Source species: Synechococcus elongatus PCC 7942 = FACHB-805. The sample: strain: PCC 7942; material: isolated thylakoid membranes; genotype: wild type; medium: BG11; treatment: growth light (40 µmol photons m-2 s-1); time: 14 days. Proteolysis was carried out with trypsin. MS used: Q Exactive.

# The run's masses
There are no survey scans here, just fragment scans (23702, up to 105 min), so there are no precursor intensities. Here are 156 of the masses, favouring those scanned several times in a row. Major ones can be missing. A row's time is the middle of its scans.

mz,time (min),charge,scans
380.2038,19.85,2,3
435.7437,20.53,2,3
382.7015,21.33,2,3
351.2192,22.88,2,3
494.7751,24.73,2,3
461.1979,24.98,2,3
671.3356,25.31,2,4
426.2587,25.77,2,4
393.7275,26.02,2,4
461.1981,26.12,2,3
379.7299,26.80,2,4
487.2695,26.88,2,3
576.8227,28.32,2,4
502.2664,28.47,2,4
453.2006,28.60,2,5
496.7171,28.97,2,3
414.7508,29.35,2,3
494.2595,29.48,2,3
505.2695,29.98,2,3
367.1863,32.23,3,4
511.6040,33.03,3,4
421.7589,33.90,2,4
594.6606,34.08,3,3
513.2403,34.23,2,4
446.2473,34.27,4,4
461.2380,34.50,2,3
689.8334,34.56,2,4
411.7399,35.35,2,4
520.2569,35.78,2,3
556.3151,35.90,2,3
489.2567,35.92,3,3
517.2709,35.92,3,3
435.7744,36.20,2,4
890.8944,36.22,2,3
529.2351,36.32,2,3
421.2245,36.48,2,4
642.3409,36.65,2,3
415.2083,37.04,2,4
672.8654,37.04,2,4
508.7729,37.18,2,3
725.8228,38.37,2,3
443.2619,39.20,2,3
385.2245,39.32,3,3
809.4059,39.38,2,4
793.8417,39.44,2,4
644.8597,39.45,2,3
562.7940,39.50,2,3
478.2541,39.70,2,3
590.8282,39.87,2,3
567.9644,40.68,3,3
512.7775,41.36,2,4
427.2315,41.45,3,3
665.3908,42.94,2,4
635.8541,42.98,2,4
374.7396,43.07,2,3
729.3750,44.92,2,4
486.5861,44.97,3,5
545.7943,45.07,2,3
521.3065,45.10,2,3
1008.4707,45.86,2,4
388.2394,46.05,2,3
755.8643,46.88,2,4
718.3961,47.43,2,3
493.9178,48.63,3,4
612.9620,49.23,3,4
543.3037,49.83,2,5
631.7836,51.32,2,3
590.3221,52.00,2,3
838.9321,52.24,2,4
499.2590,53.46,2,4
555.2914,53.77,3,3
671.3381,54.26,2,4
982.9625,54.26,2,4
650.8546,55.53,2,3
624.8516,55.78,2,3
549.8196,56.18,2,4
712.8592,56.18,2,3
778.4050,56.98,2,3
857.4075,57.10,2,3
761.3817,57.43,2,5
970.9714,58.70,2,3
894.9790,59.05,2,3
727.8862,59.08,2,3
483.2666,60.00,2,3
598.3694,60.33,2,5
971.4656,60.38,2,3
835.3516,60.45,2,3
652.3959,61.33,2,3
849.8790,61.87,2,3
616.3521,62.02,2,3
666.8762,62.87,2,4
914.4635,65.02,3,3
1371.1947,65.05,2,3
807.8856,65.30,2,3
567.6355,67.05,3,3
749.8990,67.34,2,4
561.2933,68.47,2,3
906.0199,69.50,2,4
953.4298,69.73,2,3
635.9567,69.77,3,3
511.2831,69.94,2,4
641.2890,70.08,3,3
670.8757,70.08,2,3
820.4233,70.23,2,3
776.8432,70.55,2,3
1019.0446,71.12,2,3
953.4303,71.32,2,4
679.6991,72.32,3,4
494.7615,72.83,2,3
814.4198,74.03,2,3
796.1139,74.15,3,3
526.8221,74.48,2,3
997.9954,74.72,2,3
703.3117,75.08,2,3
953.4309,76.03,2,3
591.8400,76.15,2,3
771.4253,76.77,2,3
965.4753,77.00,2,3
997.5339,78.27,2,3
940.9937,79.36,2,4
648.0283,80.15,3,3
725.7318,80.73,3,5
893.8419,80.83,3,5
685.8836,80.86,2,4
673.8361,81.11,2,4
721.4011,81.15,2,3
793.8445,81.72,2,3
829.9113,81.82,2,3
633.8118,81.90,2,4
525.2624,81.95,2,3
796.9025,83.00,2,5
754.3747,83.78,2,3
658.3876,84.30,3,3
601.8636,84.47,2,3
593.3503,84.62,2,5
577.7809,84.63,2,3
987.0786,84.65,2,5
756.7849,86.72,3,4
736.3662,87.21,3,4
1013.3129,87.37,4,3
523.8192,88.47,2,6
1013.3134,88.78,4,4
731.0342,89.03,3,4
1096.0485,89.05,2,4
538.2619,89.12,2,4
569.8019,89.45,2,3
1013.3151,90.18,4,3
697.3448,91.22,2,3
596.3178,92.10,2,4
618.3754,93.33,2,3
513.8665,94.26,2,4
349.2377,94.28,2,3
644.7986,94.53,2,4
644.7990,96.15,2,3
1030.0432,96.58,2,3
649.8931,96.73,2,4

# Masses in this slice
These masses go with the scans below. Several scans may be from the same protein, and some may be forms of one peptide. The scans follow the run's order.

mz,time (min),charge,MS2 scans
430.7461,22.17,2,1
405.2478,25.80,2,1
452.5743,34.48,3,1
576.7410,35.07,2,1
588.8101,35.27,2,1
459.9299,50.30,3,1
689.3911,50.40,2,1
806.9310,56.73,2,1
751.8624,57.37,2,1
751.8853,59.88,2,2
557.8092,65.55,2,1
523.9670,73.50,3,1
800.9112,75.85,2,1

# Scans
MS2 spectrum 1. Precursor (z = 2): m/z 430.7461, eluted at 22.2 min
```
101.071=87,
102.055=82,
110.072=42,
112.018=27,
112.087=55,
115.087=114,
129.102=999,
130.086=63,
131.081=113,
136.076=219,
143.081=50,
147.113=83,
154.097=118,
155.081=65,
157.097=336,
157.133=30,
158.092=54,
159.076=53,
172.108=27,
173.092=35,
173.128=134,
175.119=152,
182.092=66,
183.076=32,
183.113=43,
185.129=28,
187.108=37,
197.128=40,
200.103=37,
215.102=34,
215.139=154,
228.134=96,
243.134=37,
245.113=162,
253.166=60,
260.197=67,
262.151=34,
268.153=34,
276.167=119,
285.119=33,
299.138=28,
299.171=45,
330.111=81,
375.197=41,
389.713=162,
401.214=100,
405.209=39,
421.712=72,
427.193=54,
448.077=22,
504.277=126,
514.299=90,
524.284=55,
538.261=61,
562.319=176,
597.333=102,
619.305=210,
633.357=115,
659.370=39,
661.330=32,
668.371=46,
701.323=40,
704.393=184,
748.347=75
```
Assignment: GVAAGSGTLK [very high]
Ion assignments: 129.10: a2 | 130.09: y1-NH3 | 147.11: y1 | 157.10: b2 | 200.10: AAG internal | 228.13: b3 | 260.20: y2 | 299.17: b4 | 562.32: y6 | 633.36: y7 | 704.39: y8
Likely interfering peptide: LEDVETR, charge 2, m/z 431.22; its peaks: 175.12: y1 | 243.13: b2 | 276.17: y2 | 405.21: y3 | 504.28: y4 | 619.31: y5 | 748.35: y6

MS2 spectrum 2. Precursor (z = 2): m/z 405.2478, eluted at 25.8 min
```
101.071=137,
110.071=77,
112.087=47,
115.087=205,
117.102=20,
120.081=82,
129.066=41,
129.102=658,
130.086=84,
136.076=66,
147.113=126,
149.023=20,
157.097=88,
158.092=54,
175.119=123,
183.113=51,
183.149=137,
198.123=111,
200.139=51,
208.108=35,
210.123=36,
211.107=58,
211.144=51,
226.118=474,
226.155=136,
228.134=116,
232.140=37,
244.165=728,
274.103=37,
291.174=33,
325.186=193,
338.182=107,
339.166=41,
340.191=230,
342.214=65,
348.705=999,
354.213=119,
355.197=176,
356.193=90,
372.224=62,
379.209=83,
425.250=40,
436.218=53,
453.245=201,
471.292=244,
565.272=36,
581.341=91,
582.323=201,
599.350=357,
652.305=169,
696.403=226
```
Assignment: LPQVQPK [very high]
Ion assignments: 101.07: imm. Q | 129.10: y1-H2O | 130.09: y1-NH3 | 147.11: y1 | 183.15: a2 | 198.12: PQ-CO internal | 200.14: QV-CO internal | 211.14: b2 | 226.12: PQ internal | 226.16: y2-H2O | 228.13: QV internal | 244.17: y2 | 325.19: PQV internal | 340.19: y6-NH3^2+ | 348.71: y6^2+ | 354.21: y3-H2O | 355.20: y3-NH3 | 356.19: QVQ internal | 372.22: y3 | 453.25: PQVQ internal | 471.29: y4 | 582.32: y5-NH3 | 599.35: y5 | 696.40: y6

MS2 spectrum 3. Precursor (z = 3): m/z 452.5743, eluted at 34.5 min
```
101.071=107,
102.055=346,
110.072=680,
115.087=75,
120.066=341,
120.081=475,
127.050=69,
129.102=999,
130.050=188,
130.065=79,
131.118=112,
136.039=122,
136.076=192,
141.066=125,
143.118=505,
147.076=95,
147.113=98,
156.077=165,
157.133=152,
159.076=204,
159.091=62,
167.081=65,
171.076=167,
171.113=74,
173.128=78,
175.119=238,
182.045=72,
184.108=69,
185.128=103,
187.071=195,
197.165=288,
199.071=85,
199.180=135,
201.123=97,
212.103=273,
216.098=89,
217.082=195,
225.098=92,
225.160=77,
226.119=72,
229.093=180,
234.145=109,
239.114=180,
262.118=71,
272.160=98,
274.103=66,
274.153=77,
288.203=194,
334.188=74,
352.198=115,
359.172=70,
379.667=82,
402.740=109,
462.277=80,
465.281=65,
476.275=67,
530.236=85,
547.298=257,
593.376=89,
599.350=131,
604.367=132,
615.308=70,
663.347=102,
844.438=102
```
Assignment: not identified

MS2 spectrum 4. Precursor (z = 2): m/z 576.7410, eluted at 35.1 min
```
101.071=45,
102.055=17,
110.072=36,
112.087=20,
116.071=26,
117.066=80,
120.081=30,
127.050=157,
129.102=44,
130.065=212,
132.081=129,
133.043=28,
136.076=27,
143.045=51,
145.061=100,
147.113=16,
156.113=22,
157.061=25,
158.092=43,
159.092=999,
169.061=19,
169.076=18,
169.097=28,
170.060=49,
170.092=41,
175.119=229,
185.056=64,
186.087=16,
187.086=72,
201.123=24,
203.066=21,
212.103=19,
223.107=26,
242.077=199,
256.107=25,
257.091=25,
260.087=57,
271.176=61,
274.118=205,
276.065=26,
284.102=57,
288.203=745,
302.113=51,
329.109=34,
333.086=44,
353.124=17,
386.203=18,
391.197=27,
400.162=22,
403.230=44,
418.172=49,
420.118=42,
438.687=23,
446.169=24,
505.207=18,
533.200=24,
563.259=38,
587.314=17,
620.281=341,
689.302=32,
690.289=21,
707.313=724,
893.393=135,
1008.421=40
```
Assignment: GSDWSGC[Carbamidomethyl]DLR [very high]
Ion assignments: 112.09: imm. R-NH3 | 117.07: a2 | 127.05: b2-H2O | 133.04: imm. C(cam) | 145.06: b2 | 158.09: y1-NH3 | 159.09: imm. W | 175.12: y1 | 185.06: SD-H2O internal | 203.07: SD internal | 242.08: b3-H2O | 256.11: WS-H2O internal | 260.09: b3 | 271.18: y2-NH3 | 274.12: WS internal | 276.07: C[Carbamidomethyl]D internal | 288.20: y2 | 302.11: DW internal | 333.09: GC[Carbamidomethyl]D internal | 386.20: y3-NH3 | 403.23: y3 | 418.17: a4 | 420.12: SGC[Carbamidomethyl]D internal | 438.69: y7-NH3^2+ | 446.17: b4 | 505.21: a5 | 533.20: b5 | 563.26: y4 | 620.28: y5 | 689.30: y6-H2O | 690.29: y6-NH3 | 707.31: y6 | 893.39: y7 | 1008.42: y8

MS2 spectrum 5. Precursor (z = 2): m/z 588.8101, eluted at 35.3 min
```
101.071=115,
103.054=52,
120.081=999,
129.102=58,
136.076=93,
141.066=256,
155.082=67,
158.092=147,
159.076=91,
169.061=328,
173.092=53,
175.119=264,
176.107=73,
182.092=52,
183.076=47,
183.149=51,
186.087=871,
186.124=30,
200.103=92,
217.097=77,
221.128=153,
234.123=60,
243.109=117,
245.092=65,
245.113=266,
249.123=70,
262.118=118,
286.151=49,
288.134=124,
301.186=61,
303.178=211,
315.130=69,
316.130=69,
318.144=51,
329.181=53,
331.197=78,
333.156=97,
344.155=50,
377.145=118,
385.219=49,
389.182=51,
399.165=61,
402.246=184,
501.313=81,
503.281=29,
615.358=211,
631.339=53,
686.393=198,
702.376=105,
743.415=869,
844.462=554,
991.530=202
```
Assignment: ANFTGANVVGAR [very high]
Ion assignments: 120.08: imm. F | 141.07: TG-H2O internal | 158.09: a2 | 159.08: TG internal | 169.06: b2-NH3 | 175.12: y1 | 186.09: b2 | 221.13: FT-CO internal | 234.12: NF-CO internal | 243.11: GAN internal | 249.12: FT internal | 262.12: NF internal | 286.15: y3-NH3 | 303.18: y3 | 316.13: b3-NH3 | 333.16: b3 | 344.16: TGAN internal | 385.22: y4-NH3 | 402.25: y4 | 501.31: y5 | 615.36: y6 | 686.39: y7 | 743.42: y8 | 844.46: y9 | 991.53: y10

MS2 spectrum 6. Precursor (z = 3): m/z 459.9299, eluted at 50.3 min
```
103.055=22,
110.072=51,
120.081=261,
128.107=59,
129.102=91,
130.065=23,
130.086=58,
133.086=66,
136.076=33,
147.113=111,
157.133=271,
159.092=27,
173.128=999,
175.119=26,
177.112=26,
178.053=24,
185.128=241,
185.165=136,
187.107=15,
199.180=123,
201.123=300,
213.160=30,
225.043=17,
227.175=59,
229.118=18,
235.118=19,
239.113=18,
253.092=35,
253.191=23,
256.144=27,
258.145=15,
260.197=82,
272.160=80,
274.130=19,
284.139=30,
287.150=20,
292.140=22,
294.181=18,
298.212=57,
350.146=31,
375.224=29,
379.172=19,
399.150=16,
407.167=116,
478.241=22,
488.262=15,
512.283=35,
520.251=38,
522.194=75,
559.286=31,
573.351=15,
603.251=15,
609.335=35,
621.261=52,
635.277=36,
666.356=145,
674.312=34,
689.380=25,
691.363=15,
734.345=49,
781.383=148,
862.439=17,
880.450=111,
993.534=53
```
Assignment: SLALLVDGPHDLK [very high]
Ion assignments: 110.07: imm. H | 129.10: y1-H2O | 130.09: y1-NH3 | 147.11: y1 | 157.13: LA-CO internal | 173.13: a2 | 185.13: LA internal | 185.17: LV-CO internal | 199.18: LL-CO internal | 201.12: b2 | 213.16: LV internal | 227.18: LL internal | 229.12: DL internal | 235.12: PH internal | 253.09: HD internal | 260.20: y2 | 272.16: b3 | 292.14: GPH internal | 298.21: LAL internal | 350.15: PHD internal | 375.22: y3 | 407.17: DGPH internal | 488.26: y9-H2O^2+ | 512.28: y4 | 609.34: y5 | 666.36: y6 | 781.38: y7 | 862.44: y8-H2O | 880.45: y8 | 993.53: y9

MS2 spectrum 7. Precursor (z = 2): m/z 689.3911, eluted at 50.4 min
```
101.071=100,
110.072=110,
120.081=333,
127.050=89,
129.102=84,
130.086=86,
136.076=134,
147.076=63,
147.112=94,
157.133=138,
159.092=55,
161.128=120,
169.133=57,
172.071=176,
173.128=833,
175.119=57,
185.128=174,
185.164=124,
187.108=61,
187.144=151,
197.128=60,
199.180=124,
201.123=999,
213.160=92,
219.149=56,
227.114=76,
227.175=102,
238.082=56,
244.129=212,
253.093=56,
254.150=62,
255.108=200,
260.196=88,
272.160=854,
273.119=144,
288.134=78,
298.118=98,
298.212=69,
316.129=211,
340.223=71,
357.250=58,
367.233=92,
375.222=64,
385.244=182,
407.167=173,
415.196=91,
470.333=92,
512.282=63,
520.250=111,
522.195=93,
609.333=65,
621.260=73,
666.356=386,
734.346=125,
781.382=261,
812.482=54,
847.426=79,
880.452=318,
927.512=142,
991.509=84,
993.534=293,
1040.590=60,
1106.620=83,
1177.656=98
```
Same neutral mass as scan 6, in a different charge state and at about the same time. The peaks in common include scan 6's y2, y3, y4, y5, y6, y7, y8 and y9.
Assignment: SLALLVDGPHDLK [very high]
Ion assignments: 110.07: imm. H | 129.10: y1-H2O | 130.09: y1-NH3 | 147.11: y1 | 157.13: LA-CO internal | 173.13: a2 | 185.13: LA internal | 185.16: LV-CO internal | 199.18: LL-CO internal | 201.12: b2 | 213.16: LV internal | 227.18: LL internal | 253.09: HD internal | 254.15: b3-H2O | 260.20: y2 | 272.16: b3 | 298.21: LAL internal | 357.25: a4 | 367.23: b4-H2O | 375.22: y3 | 385.24: b4 | 407.17: DGPH internal | 512.28: y4 | 609.33: y5 | 666.36: y6 | 781.38: y7 | 880.45: y8 | 993.53: y9 | 1106.62: y10 | 1177.66: y11

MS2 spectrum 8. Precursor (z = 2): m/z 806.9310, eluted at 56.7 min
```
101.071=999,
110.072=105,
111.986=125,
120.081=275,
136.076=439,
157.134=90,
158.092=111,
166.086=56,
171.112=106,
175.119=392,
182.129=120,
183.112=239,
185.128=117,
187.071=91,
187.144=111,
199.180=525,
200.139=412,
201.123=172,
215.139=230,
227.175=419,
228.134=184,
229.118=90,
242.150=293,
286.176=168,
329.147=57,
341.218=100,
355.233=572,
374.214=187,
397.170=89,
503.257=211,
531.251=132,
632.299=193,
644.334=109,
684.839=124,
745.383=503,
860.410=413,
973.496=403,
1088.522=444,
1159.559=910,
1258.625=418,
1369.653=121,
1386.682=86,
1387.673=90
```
Assignment: LLQVADLDIEEAQR [very high]
Ion assignments: 101.07: imm. Q | 158.09: y1-NH3 | 171.11: VA internal | 175.12: y1 | 187.07: AD internal | 199.18: a2 | 200.14: QV-CO internal | 201.12: DL-CO internal | 227.18: b2 | 228.13: QV internal | 229.12: DL internal | 242.15: LQ internal | 329.15: EAQ internal | 341.22: LQV internal | 355.23: b3 | 374.21: y3 | 503.26: y4 | 632.30: y5 | 684.84: y12-H2O^2+ | 745.38: y6 | 860.41: y7 | 973.50: y8 | 1088.52: y9 | 1159.56: y10 | 1258.63: y11 | 1369.65: y12-NH3 | 1386.68: y12

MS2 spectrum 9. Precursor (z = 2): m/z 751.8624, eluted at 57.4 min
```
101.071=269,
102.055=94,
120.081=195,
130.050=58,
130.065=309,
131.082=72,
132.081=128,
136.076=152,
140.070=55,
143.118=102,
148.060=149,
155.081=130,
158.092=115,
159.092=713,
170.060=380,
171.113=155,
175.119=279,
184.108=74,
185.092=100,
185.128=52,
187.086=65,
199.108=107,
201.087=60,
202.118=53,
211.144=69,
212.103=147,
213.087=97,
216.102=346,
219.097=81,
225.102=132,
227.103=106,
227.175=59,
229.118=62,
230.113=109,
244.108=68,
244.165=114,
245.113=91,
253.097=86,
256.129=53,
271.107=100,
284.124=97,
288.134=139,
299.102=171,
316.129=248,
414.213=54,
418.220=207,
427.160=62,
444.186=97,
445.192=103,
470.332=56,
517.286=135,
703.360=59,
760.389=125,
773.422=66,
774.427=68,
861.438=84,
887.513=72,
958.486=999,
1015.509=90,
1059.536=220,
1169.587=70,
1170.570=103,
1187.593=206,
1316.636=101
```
Assignment: WEQTPTGWVGWR [very high]
Ion assignments: 101.07: imm. Q | 102.06: imm. E | 158.09: y1-NH3 | 159.09: imm. W | 171.11: TP-CO internal | 175.12: y1 | 199.11: TP internal | 202.12: QT-CO internal | 212.10: QT-H2O internal | 230.11: QT internal | 244.11: GW internal | 256.13: PTG internal | 288.13: a2 | 316.13: b2 | 418.22: y3 | 427.16: b3-NH3 | 444.19: b3 | 517.29: y4 | 703.36: y5 | 760.39: y6 | 861.44: y7 | 958.49: y8 | 1059.54: y9 | 1169.59: y10-H2O | 1170.57: y10-NH3 | 1187.59: y10 | 1316.64: y11

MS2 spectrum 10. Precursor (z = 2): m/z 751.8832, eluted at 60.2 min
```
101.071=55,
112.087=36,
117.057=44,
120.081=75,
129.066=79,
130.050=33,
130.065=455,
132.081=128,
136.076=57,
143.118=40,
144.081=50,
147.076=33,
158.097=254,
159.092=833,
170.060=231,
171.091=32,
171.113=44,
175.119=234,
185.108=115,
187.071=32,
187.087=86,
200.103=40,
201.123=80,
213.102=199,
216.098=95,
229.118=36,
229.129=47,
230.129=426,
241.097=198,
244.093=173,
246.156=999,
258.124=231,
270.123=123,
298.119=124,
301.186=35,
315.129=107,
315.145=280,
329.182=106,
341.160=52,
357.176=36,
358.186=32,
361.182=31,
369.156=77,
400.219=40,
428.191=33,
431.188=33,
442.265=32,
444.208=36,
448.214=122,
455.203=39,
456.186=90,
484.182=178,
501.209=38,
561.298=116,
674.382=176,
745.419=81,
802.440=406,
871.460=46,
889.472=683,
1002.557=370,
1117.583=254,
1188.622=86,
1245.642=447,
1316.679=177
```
Assignment: WAGADLSGALLSDAR [very high]
Ion assignments: 101.07: AG-CO internal | 112.09: imm. R-NH3 | 129.07: AG internal | 159.09: imm. W | 175.12: y1 | 187.07: AD internal | 200.10: AGA internal | 201.12: LS internal | 216.10: SGA internal | 229.12: DL internal | 229.13: y2-NH3 | 230.13: a2 | 244.09: GAD internal | 246.16: y2 | 258.12: b2 | 315.13: AGAD internal | 315.15: b3 | 329.18: LSGA internal | 357.18: GADL internal | 361.18: y3 | 431.19: y4-NH3 | 448.21: y4 | 501.21: b5 | 561.30: y5 | 674.38: y6 | 745.42: y7 | 802.44: y8 | 871.46: y9-H2O | 889.47: y9 | 1002.56: y10 | 1117.58: y11 | 1188.62: y12 | 1245.64: y13 | 1316.68: y14

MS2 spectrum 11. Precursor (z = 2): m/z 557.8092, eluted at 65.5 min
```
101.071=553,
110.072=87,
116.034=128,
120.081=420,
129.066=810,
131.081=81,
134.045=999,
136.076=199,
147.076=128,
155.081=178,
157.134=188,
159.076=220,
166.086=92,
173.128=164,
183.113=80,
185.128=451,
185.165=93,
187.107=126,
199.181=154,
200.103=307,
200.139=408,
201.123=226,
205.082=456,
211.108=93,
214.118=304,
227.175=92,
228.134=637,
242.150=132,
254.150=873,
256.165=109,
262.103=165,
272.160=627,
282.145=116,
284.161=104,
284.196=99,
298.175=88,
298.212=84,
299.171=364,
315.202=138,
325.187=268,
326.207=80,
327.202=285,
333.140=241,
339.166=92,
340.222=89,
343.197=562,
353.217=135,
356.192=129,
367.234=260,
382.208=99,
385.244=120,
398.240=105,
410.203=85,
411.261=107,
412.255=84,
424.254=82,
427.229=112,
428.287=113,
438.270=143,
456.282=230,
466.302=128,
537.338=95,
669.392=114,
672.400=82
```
Assignment: ASLALVNLAGAD [very high]
Ion assignments: 116.03: y1-H2O | 131.08: a2 | 134.05: y1 | 159.08: b2 | 200.10: AGA internal | 205.08: y2 | 242.15: LAG internal | 254.15: b3-H2O | 262.10: y3 | 272.16: b3 | 284.20: ALV internal | 298.21: LAL internal | 299.17: NLA internal | 315.20: a4 | 325.19: b4-H2O | 327.20: LVN internal | 333.14: y4 | 343.20: b4 | 356.19: NLAG internal | 385.24: SLAL internal | 398.24: ALVN internal | 428.29: a5 | 438.27: b5-H2O | 456.28: b5 | 537.34: b6-H2O | 669.39: b7

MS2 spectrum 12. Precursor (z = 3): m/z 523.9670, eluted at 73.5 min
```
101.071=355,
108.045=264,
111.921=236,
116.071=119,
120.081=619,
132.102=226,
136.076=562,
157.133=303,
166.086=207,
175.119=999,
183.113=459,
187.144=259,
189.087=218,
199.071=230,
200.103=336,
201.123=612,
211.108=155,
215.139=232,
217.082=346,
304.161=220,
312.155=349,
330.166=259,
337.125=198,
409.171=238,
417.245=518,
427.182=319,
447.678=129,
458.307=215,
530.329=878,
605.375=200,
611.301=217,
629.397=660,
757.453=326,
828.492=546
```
Assignment: EVDTIAIAQVLLER [very high]
Ion assignments: 101.07: imm. Q | 175.12: y1 | 187.14: TI-CO internal | 189.09: DT-CO internal | 199.07: DT-H2O internal | 200.10: AQ internal | 201.12: a2 | 211.11: b2-H2O | 215.14: TI internal | 217.08: DT internal | 304.16: y2 | 312.16: DTI-H2O internal | 330.17: DTI internal | 417.25: y3 | 427.18: b4-H2O | 530.33: y4 | 611.30: b6-H2O | 629.40: y5 | 757.45: y6 | 828.49: y7

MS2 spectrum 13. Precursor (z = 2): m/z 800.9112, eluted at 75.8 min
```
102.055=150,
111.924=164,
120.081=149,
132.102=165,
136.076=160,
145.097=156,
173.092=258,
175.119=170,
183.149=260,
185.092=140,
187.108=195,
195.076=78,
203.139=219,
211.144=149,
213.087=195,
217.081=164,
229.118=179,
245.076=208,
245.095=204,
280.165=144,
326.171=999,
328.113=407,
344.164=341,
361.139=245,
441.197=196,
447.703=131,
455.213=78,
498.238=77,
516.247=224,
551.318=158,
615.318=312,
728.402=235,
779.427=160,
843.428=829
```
Assignment: M[Oxidation]PVTAVLDPLDETAL [very high]
Ion assignments: 102.06: imm. E | 132.10: y1 | 203.14: y2 | 245.10: b2 | 280.17: b3-CH4SO | 326.17: LDP internal | 344.16: b3 | 441.20: DPLD internal | 455.21: PLDE internal | 498.24: b5-H2O | 516.25: b5 | 551.32: b6-CH4SO | 615.32: b6 | 728.40: b7 | 779.43: b8-CH4SO | 843.43: b8

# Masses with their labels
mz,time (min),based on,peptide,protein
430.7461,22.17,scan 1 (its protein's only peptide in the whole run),GVAAGSGTLK,trpB (rests on one peptide)
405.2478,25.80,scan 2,LPQVQPK,Pentapeptide repeat (Q31R72)
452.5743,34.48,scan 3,unassigned,-
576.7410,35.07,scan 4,GSDWSGC[Carbamidomethyl]DLR,Pentapeptide repeat (Q31R72)
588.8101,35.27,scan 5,ANFTGANVVGAR,Pentapeptide repeat (Q31R72)
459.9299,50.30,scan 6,SLALLVDGPHDLK,Pentapeptide repeat (Q31R72)
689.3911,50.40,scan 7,SLALLVDGPHDLK,Pentapeptide repeat (Q31R72)
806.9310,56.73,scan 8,LLQVADLDIEEAQR,clpX
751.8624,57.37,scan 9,WEQTPTGWVGWR,Pentapeptide repeat (Q31R72)
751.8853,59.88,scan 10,WAGADLSGALLSDAR,Pentapeptide repeat (Q31R72)
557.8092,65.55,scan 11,ASLALVNLAGAD,Pentapeptide repeat (Q31R72)
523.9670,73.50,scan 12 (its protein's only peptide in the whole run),EVDTIAIAQVLLER,Uncharacterized protein (Q31NA2) (rests on one peptide)
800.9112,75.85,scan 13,M[Oxidation]PVTAVLDPLDETAL,clpX

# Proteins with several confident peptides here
- Scans 2, 4, 5, 6, 7, 9, 10 and 11: 7 peptides of Pentapeptide repeat (Synpcc7942_0415, Q31R72). These scans cover residues 50-81, 207-216, 240-254, 263-274 and 288-299 of its 325 residues.
- Scans 8 and 13: 2 peptides of ATP-dependent Clp protease ATP-binding subunit ClpX (clpX, O34126). These scans cover residues 191-204 and 333-347 of its 449 residues.